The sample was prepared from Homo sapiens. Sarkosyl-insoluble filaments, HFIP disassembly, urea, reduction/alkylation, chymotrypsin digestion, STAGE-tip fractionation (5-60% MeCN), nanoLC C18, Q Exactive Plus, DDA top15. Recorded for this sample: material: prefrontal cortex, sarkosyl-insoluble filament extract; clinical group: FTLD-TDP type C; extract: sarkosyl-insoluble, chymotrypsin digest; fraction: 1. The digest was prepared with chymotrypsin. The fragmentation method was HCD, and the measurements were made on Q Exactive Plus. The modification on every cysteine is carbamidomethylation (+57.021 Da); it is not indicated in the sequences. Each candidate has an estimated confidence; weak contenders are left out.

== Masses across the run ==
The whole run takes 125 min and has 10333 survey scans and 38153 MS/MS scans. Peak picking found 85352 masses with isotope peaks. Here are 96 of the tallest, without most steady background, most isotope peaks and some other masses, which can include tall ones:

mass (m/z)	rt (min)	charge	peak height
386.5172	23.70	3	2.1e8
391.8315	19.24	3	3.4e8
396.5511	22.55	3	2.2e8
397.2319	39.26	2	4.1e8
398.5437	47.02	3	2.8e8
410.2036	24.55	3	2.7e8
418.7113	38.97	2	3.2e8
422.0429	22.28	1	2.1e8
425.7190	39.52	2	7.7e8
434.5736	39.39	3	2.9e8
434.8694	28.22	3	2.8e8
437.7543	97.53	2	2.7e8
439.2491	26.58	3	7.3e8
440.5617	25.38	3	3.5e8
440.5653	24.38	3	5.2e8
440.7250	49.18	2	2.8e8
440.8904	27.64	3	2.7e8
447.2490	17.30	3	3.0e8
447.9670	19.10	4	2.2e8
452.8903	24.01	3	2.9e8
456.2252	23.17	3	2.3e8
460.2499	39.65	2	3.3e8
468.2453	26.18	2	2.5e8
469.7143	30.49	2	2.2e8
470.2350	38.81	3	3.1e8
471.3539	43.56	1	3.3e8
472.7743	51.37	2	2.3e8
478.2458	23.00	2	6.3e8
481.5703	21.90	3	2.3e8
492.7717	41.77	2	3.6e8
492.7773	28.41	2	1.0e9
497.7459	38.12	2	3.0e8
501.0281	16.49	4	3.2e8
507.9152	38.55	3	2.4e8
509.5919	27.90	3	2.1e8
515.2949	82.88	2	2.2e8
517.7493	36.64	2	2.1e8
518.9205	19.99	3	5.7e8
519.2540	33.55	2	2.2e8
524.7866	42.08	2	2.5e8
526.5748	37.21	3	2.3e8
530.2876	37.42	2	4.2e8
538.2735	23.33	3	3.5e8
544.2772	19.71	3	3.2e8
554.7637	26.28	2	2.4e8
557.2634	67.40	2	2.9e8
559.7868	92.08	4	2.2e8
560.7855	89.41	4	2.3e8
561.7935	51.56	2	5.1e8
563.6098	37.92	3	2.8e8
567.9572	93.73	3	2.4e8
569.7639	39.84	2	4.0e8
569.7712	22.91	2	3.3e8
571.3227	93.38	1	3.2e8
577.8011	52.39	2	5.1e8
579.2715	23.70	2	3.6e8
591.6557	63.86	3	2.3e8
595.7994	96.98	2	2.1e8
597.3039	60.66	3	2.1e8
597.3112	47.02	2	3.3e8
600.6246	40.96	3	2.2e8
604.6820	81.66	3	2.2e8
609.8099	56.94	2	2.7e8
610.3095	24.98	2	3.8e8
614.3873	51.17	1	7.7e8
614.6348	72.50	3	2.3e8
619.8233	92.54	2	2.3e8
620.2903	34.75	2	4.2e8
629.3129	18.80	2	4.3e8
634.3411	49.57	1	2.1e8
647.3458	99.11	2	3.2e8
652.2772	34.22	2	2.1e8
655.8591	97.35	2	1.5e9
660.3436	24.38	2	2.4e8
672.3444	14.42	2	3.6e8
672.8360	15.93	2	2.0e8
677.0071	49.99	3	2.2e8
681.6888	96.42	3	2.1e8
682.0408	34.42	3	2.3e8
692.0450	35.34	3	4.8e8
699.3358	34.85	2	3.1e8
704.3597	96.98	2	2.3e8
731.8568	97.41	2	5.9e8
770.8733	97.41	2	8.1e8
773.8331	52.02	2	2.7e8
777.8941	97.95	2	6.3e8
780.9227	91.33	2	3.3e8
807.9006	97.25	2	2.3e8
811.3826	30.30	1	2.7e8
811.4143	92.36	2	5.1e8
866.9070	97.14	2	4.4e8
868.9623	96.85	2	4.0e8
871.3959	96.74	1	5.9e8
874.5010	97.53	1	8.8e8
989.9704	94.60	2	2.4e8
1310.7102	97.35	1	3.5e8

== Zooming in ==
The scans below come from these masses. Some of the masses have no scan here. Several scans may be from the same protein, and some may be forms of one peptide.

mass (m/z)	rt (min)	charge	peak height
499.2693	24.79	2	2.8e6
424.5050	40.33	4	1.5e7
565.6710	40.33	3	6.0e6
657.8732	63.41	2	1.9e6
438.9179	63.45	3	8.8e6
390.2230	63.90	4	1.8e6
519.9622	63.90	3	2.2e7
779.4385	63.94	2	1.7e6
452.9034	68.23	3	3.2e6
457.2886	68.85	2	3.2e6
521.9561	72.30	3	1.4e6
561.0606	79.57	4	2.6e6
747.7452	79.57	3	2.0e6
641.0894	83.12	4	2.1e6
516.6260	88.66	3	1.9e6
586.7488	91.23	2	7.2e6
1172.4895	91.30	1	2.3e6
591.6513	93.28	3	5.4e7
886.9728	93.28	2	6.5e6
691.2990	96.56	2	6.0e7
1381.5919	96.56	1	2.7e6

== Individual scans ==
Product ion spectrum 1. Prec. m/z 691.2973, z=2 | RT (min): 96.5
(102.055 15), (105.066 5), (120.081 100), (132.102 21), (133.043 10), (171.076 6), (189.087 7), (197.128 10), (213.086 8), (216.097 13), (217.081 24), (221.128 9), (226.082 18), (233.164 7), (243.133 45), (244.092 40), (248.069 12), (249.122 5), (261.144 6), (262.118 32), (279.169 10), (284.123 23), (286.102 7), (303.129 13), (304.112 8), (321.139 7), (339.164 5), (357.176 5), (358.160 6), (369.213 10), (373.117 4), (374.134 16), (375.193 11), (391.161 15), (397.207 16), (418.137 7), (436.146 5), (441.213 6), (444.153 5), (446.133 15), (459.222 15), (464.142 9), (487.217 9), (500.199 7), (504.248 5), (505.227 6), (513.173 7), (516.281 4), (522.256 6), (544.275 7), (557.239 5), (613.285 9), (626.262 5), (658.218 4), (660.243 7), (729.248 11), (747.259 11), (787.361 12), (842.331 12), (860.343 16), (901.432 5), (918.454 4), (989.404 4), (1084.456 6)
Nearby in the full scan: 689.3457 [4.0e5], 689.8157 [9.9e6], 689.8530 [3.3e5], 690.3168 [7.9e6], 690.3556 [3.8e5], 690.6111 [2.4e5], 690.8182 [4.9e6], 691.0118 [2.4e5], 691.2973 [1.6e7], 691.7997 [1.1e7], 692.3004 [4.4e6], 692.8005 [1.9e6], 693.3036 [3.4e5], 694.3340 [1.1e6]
Ranking:
1) TDSCPDALFNEL (confidence 0.99)
Ion assignments:
- imm. F, 120.081
- y2-18, 243.133
- NE internal, 244.092
- FN internal, 262.118
- b2, 217.081
- PDA internal, 284.123
- y1, 132.102
- NE-18 internal, 226.082
- PDAL internal, 397.207
- b8, 860.343
- imm. E, 102.055
- FNE internal, 391.161
- b4-18, 446.133
- NE-28 internal, 216.097
- b8-18, 842.331
- SC internal, 248.069
- b7-18, 729.248
- b7, 747.259
- y3, 375.193
- imm. C(cam), 133.043
- b4, 464.142
- b3, 304.112
- PD internal, 213.086
- PDALF internal, 544.275
- b3-18, 286.102
- a2, 189.087
- y4, 522.256
- y2, 261.144
- y4-17, 505.227
- y3-17, 358.160
- y3-18, 357.176
- y4-18, 504.248
- a4, 436.146
- CPDA internal, 444.153
- y8-17, 901.432
- b9-18, 989.404
- CPD internal, 373.117
- y8, 918.454
- b6-18, 658.218

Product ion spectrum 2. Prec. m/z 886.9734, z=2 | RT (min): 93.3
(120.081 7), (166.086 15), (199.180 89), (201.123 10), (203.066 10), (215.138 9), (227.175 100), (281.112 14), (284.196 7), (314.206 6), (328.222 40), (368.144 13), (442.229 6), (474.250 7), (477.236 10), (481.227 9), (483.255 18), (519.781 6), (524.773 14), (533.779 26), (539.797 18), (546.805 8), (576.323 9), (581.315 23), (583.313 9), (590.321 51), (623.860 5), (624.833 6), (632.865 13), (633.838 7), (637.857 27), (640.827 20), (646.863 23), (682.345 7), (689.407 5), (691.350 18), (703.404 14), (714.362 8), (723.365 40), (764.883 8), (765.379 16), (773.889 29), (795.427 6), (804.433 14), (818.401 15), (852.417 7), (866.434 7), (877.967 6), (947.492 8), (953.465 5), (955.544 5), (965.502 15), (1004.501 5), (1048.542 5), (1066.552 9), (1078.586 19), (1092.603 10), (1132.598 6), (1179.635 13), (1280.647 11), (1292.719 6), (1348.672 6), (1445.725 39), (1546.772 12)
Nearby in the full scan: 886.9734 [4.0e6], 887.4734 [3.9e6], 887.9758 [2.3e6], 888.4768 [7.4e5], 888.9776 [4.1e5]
Ranking:
1) LITPSEKSVHSLISDF (confidence 0.99)
Ion assignments:
- b2, 227.175
- a2, 199.180
- b11(2+), 590.321
- y13(2+), 723.365
- b3, 328.222
- y13, 1445.725
- y14(2+), 773.889
- b12-18(2+), 637.857
- b12(2+), 646.863
- b11-18(2+), 581.315
- y14-17(2+), 765.379
- y1, 166.086
- y7, 818.401
- b15(2+), 804.433
- y2, 281.112
- b13(2+), 703.404
- b11, 1179.635
- y3, 368.144
- y14, 1546.772
- SD internal, 203.066
- b10, 1092.603
- SL internal, 201.123
- IT internal, 215.138
- y4, 481.227
- y14-18(2+), 764.883
- y13-18(2+), 714.362
- b10(2+), 546.805
- imm. F, 120.081
- precursor-18(2+), 877.967
- SLI internal, 314.206
- PSEK internal, 442.229
- b12, 1292.719
- y10, 1132.598
- b15-18(2+), 795.427
- y12, 1348.672
- y9, 1004.501
- b9, 955.544

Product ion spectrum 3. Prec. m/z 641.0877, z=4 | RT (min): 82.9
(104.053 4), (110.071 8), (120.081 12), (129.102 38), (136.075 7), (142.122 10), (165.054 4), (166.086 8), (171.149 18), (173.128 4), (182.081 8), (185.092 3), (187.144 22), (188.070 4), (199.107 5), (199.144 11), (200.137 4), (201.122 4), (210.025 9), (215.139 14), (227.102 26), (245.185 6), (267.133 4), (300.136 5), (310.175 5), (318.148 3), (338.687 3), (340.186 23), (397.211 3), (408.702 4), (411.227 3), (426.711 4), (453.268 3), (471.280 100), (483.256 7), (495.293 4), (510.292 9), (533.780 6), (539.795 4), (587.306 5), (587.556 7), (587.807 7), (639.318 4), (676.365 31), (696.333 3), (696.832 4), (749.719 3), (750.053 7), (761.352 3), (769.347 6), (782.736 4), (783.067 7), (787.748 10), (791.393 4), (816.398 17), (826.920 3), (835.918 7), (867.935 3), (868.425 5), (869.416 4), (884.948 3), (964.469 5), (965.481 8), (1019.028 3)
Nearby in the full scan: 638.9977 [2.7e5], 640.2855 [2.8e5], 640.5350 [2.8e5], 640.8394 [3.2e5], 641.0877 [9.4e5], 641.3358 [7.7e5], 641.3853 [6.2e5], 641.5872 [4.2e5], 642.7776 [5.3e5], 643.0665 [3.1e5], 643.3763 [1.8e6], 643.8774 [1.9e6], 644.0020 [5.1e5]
Ranking:
1) ITPSEKSVHSLISDFKDPPTAKY via the M+1 peak (confidence 0.90)
Ion assignments:
- y6, 676.365
- a2, 187.144
- b2, 215.139
- imm. F, 120.081
- y1, 182.081
- imm. H, 110.071
- imm. Y, 136.075
- y21(3+) iso1, 783.067
- y21(4+) iso2, 587.807
- y21(4+) iso1, 587.556
- b10(2+), 533.780
- y21(4+), 587.306
- y2, 310.175
- y21(3+), 782.736
- y7, 791.393
- PPTAK internal, 495.293
- y6(2+), 338.687

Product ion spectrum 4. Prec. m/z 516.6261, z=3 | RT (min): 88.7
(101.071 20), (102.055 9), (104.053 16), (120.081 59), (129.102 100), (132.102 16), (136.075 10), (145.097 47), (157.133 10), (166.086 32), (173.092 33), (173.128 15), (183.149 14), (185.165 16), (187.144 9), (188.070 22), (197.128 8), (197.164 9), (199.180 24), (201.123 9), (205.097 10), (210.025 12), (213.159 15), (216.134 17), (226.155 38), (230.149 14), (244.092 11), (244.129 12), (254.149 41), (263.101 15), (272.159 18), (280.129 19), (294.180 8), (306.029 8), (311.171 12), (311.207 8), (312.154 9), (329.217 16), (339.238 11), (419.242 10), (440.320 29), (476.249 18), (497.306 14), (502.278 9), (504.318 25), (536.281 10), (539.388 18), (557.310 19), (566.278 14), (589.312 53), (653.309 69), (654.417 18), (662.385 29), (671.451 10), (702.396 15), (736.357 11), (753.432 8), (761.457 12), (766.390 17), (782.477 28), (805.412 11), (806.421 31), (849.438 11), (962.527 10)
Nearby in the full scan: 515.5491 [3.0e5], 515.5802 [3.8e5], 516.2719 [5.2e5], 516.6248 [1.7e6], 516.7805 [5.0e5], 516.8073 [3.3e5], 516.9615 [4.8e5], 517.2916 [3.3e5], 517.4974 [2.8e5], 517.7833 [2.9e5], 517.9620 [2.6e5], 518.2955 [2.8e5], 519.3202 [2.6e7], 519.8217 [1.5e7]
Ranking:
1) KVLVVDQLSM(ox)RML (confidence 0.90)
2) KVLVVDQLSMRM(ox)L (confidence 0.05)
Ion assignments, taking the likeliest candidate:
- y5, 653.309
- y5-64, 589.312
- b4, 440.320
- b7, 782.477
- imm. Q, 101.071
- b6, 654.417
- b5, 539.388
- y6, 766.390
- y1, 132.102
- imm. M, 104.053
- y6-64, 702.396
- y4, 566.278
- y3, 419.242
- y4-64, 502.278
Probably co-isolated: TAAITKILAEGGGAKF (3+), giving y1 166.086, b2 173.092, b3 244.129, y2 294.180, y6 536.281, y8 736.357, y10 962.527

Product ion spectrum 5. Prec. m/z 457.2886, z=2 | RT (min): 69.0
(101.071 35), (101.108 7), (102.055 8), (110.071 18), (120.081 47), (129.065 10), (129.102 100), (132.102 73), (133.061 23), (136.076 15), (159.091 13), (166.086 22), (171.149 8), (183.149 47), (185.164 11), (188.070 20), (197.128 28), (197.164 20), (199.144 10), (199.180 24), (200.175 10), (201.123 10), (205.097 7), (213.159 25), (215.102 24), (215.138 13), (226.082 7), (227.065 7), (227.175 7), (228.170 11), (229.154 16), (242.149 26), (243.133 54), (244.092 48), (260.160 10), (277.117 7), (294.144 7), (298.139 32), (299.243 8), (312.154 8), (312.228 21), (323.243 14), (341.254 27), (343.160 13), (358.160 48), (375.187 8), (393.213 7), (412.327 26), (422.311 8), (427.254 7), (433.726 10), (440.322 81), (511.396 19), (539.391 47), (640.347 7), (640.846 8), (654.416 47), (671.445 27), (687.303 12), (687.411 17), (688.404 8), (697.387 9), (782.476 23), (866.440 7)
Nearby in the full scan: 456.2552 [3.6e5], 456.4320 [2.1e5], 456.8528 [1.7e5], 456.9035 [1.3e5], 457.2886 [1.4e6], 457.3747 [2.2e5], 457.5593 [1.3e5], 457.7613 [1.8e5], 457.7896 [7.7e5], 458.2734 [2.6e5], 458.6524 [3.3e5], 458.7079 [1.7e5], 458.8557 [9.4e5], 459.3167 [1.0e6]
Against scan 4, this peptide measures about 634.29 Da lighter. The peaks in common include that scan's b4, b5, b6, b7 and y1.
Ranking:
1) KVLVVDQL (confidence 0.99)
Ion assignments:
- b4, 440.322
- y1, 132.102
- y2-17, 243.133
- y3-17, 358.160
- b5, 539.391
- b6, 654.416
- imm. Q, 101.071
- b3, 341.254
- y2-18, 242.149
- a4, 412.327
- b7, 782.476
- VLV internal, 312.228
- a5, 511.396
- b3-18, 323.243
- VDQ internal, 343.160
- b2, 228.170
- a2, 200.175
- y2, 260.160
- y3, 375.187
- b4-18, 422.311
- a1, 101.108
- LVVD internal, 427.254

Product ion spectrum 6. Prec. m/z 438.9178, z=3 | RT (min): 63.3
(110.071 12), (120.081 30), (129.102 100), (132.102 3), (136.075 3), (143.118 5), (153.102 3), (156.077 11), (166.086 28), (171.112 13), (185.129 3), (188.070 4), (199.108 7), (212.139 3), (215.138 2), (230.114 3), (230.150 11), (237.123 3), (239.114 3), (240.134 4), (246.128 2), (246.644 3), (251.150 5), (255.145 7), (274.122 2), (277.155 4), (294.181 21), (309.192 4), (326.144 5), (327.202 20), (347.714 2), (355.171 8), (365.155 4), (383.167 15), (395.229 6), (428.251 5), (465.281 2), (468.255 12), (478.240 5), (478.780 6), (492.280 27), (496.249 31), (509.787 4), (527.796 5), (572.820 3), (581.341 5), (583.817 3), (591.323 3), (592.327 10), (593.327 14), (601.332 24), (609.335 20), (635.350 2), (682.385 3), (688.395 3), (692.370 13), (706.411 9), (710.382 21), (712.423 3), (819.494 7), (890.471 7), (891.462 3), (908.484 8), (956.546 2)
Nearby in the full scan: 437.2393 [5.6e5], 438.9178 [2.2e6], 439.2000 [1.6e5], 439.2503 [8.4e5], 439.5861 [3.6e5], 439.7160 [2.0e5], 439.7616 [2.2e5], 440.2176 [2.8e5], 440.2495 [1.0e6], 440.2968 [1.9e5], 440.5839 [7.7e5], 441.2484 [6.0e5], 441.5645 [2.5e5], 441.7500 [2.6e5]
Ranking:
1) IGSTHILTPTKF (confidence 0.99)
Ion assignments:
- b5, 496.249
- imm. F, 120.081
- y1, 166.086
- y4, 492.280
- y11(2+), 601.332
- y2, 294.181
- b6, 609.335
- PTK internal, 327.202
- GSTH internal, 383.167
- y5, 593.327
- b2, 171.112
- imm. H, 110.071
- a5, 468.255
- a3, 230.150
- y11-18(2+), 592.327
- y6, 706.411
- TP internal, 199.108
- y7, 819.494
- y8(2+), 478.780
- y3, 395.229
- STH internal, 326.144
- TPTK internal, 428.251
- b5-18, 478.240
- HI internal, 251.150
- a2, 143.118
- a6, 581.341
- PTK-18 internal, 309.192
- y2-17, 277.155
- b3-18, 240.134
- b6-18, 591.323
- TH internal, 239.114
- b2-18, 153.102
- y10(2+), 572.820
- y4(2+), 246.644
- y6-18, 688.395
- y8, 956.546
- THIL internal, 465.281
- LT internal, 215.138

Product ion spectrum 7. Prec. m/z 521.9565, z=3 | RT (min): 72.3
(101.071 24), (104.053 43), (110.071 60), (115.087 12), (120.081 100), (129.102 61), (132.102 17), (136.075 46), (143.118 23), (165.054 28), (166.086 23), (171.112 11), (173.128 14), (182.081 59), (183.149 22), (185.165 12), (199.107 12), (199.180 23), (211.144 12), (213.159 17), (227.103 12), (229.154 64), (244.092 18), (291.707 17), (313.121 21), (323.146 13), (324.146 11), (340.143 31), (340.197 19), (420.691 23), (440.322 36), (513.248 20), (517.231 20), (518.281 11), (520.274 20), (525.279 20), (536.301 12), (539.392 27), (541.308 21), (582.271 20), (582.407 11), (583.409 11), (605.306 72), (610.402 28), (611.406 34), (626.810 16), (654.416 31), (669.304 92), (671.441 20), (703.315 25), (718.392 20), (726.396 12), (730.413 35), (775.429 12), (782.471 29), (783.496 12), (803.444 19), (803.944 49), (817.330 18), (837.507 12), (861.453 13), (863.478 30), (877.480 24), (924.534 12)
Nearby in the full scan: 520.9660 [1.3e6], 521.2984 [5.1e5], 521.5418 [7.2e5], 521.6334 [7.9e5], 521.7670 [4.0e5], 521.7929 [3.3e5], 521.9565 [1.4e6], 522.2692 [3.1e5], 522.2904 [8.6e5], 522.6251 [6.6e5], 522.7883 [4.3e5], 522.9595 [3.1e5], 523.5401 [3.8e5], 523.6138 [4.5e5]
Compared with scan 4, the neutral mass is about 15.99 Da heavier. The peaks in common include that scan's b4, b5, b6, b7 and y1. Shifted by that mass: scan 4's y4 to 582.271, y5 to 669.304.
Ranking:
1) KVLVVDQLSM(ox)RM(ox)L (confidence 0.99)
Ion assignments:
- y5, 669.304
- y5-64, 605.306
- imm. M, 104.053
- b4, 440.322
- b6, 654.416
- b7, 782.471
- b5, 539.392
- imm. Q, 101.071
- y4, 582.271
- y12(2+), 718.392
- y1, 132.102
- b2-17, 211.144

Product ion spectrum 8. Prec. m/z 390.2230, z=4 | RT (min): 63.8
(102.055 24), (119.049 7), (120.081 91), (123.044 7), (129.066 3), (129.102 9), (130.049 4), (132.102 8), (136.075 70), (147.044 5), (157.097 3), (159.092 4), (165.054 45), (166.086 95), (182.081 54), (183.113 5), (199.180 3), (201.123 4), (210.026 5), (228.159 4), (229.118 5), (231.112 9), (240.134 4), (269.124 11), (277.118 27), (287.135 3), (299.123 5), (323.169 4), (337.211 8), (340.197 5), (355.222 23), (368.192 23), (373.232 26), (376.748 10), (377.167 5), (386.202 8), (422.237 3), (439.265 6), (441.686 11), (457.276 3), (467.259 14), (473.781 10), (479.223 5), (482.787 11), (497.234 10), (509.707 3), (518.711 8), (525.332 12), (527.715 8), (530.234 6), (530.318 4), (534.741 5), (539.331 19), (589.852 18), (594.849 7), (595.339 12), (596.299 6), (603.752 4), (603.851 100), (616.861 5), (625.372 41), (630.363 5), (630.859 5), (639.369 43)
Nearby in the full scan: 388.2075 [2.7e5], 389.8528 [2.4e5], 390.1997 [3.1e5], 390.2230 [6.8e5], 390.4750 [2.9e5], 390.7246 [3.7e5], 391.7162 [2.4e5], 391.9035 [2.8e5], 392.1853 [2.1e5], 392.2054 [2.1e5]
Ranking:
1) KRREPLPSLEAVY (confidence 0.99)
Ion assignments:
- b10(2+), 603.851
- imm. Y, 136.075
- y1, 182.081
- b11(2+), 639.369
- imm. E, 102.055
- b9(2+), 539.331
- b10-17(2+), 595.339
- b8(2+), 482.787
- b8-18(2+), 473.781
- b10-18(2+), 594.849
- b11-17(2+), 630.859
- b11-18(2+), 630.363
- b9-18(2+), 530.318

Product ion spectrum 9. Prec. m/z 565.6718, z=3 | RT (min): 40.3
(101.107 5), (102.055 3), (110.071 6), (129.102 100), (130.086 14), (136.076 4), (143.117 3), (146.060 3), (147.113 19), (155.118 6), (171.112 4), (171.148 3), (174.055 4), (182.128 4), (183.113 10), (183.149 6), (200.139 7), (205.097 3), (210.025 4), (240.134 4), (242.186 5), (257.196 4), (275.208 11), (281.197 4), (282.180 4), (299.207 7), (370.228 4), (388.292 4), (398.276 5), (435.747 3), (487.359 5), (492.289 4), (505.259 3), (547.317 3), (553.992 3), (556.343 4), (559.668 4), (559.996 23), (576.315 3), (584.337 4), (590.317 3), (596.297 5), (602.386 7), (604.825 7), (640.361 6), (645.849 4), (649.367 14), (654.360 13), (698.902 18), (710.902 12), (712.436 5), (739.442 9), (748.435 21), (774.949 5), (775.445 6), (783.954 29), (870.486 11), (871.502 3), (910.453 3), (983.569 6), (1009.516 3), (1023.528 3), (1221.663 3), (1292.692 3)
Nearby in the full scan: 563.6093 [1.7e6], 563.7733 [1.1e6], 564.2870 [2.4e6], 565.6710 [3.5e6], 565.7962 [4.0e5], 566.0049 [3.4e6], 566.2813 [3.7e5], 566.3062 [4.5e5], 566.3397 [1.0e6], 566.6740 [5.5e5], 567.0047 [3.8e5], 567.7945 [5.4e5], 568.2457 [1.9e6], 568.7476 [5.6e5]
Ranking:
1) KAVVGEKIMHDVIKK (confidence 0.99)
Ion assignments:
- y1-18, 129.102
- y14(2+), 783.954
- precursor-17(3+), 559.996
- y13(2+), 748.435
- y1, 147.113
- y12(2+), 698.902
- y11(2+), 649.367
- y1-17, 130.086
- b12(2+), 654.360
- b13(2+), 710.902
- y7, 870.486
- y2, 275.208
- b2-17, 183.113
- y6, 739.442
- b3, 299.207
- b11(2+), 604.825
- y5, 602.386
- b2, 200.139
- y8, 983.569
- imm. H, 110.071
- y14-17(2+), 775.445
- y11-18(2+), 640.361
- b4, 398.276
- b14(2+), 774.949
- y4, 487.359
- a1, 101.107
- KI internal, 242.186
- b7, 712.436
- a6, 556.343
- b6, 584.337
- precursor-18(3+), 559.668
- b3-17, 282.180
- b12-17(2+), 645.849
- b3-18, 281.197
- y2-18, 257.196
- AV internal, 171.112
- y3, 388.292
- y6(2+), 370.228
- b2-18, 182.128
- y8(2+), 492.289
- AV-28 internal, 143.117
- y7(2+), 435.747
- b10(2+), 547.317
- imm. E, 102.055

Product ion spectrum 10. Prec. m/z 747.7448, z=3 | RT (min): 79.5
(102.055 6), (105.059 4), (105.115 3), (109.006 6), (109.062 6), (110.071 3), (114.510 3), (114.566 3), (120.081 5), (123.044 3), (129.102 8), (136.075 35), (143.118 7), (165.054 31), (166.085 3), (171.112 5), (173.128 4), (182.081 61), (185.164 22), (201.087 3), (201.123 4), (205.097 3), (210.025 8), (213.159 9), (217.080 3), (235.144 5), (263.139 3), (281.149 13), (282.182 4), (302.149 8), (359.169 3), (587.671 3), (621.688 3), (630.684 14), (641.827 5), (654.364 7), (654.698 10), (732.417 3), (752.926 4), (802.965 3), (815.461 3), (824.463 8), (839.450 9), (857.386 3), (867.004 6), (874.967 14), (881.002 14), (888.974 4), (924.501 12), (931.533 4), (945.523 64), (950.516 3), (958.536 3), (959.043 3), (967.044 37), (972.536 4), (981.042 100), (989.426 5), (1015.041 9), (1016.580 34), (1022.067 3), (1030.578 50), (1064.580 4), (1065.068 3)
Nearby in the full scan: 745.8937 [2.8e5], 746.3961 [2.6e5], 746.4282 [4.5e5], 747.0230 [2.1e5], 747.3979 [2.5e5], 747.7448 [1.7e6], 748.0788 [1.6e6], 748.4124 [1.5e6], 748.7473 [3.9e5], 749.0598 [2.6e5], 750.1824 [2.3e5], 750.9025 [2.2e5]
Against scan 8, the neutral mass is about 683.35 Da heavier. Shared peaks include scan 8's y1. Moved by the same mass, divided by the ion's charge: that scan's b8(2+) to 824.463 (b14(2+) here), b9(2+) to 881.002 (b15(2+) here), b10(2+) to 945.523 (b16(2+) here), b11(2+) to 981.042 (b17(2+) here).
Ranking:
1) IVEDINKRREPLPSLEAVY (confidence 0.99)
Ion assignments:
- b17(2+), 981.042
- b16(2+), 945.523
- y1, 182.081
- b18(2+), 1030.578
- imm. Y, 136.075
- a2, 185.164
- b15(2+), 881.002
- y2, 281.149
- b2, 213.159
- y17(2+), 1015.041
- b14(2+), 824.463
- AV-28 internal, 143.118
- imm. E, 102.055
- AV internal, 171.112
- b17-17(2+), 972.536
- y18(2+), 1064.580
- SL-28 internal, 173.128
- SL internal, 201.123
- b14-18(2+), 815.461
- b12(2+), 732.417
- y16(2+), 950.516
- y2-18, 263.139
- b18-17(2+), 1022.067
- EA internal, 201.087

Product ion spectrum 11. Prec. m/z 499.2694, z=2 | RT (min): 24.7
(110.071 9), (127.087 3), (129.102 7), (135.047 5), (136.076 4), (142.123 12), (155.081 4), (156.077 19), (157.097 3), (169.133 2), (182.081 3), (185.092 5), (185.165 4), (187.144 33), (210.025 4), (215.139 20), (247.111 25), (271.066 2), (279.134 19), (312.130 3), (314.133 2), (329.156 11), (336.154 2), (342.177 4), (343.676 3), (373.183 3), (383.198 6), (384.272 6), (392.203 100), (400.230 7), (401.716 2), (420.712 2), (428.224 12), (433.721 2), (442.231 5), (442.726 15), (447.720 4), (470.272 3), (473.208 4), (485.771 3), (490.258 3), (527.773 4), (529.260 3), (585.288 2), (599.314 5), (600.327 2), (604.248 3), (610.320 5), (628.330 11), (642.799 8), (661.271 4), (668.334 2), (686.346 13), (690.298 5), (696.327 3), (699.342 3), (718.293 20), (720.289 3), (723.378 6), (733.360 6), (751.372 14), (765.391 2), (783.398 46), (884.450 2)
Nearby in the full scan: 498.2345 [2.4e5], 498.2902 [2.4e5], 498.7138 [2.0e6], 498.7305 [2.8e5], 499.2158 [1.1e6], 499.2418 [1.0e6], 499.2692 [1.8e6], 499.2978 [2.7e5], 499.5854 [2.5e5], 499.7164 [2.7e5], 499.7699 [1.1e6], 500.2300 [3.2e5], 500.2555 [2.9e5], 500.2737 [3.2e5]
Ranking:
1) ITPSEKSVH (confidence 0.99)
Ion assignments:
- y7(2+), 392.203
- y7, 783.398
- a2, 187.144
- b2, 215.139
- y1, 156.077
- y8(2+), 442.726
- y6, 686.346
- PSEKSV internal, 628.330
- imm. H, 110.071
- y7-18(2+), 383.198
- y5, 599.314
- PSEK internal, 442.231
- PS internal, 185.092
- y3, 342.177
- precursor-18(2+), 490.258
- y6(2+), 343.676
- PSEKS internal, 529.260
- PS-28 internal, 157.097
- y4, 470.272
- y8-18(2+), 433.721
- y7-18, 765.391
- y6-18, 668.334
- PSE internal, 314.133
- y8, 884.450

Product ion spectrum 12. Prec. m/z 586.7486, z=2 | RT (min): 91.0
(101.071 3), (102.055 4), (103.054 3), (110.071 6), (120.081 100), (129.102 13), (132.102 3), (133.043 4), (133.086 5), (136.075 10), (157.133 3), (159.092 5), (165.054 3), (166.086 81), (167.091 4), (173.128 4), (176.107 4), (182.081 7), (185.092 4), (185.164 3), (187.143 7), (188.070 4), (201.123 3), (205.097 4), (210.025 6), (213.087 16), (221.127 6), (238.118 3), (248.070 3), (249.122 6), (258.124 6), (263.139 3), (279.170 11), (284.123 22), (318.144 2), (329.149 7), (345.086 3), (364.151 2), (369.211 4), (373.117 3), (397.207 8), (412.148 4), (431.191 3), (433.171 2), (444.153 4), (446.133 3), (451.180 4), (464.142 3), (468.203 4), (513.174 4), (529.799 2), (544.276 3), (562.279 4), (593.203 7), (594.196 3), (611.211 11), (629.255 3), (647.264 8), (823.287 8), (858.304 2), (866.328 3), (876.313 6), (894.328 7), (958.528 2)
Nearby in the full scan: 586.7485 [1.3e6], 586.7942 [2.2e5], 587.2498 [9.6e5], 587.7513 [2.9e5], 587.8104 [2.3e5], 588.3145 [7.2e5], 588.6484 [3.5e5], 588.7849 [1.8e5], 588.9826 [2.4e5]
Ranking:
1) FTDSCPDALF (confidence 0.99)
Ion assignments:
- imm. F, 120.081
- y1, 166.086
- PDA internal, 284.123
- PD internal, 213.087
- y2, 279.170
- b5, 611.211
- PDAL internal, 397.207
- b7, 823.287
- b8, 894.328
- b5-18, 593.203
- a2, 221.127
- b8-18, 876.313
- b2, 249.122
- imm. C(cam), 133.043
- y1 iso1, 167.091
- PD-28 internal, 185.092
- CPDA internal, 444.153
- b4, 451.180
- y5, 562.279
- CPD internal, 373.117
- SC internal, 248.070
- a8, 866.328
- y5-18, 544.276
- TDSC internal, 464.142
- b4-18, 433.171
- b3, 364.151

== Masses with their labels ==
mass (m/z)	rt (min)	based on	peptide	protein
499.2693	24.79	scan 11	ITPSEKSVH	STXBP1
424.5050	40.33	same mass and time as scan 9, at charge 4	KAVVGEKIMHDVIKK	STXBP1
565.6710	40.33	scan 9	KAVVGEKIMHDVIKK	STXBP1
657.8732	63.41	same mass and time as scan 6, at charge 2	IGSTHILTPTKF	a variant or close relative of STXBP1
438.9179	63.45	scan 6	IGSTHILTPTKF	a variant or close relative of STXBP1
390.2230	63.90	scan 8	KRREPLPSLEAVY	STXBP1
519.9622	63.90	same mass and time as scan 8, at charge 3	KRREPLPSLEAVY	STXBP1
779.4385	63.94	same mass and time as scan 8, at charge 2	KRREPLPSLEAVY	STXBP1
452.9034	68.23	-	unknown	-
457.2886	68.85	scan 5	KVLVVDQL	STXBP1
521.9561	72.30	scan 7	KVLVVDQLSM(ox)RM(ox)L	STXBP1
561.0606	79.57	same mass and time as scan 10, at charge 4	IVEDINKRREPLPSLEAVY	STXBP1
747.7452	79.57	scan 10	IVEDINKRREPLPSLEAVY	STXBP1
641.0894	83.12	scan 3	ITPSEKSVHSLISDFKDPPTAKY via the M+1 peak	STXBP1
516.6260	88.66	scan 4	KVLVVDQLSM(ox)RML (site uncertain)	STXBP1
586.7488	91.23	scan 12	FTDSCPDALF	STXBP1
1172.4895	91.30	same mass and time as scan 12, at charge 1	FTDSCPDALF	STXBP1
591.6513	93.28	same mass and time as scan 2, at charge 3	LITPSEKSVHSLISDF	STXBP1
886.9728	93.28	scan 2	LITPSEKSVHSLISDF	STXBP1
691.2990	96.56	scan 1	TDSCPDALFNEL	STXBP1
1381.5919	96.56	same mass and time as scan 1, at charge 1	TDSCPDALFNEL	STXBP1

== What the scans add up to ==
- Scans 1, 2, 3, 4, 5, 6, 7, 8, 9, 10, 11 and 12: 11 peptides of Syntaxin-binding protein 1 (STXBP1, P61764) or of its close relatives.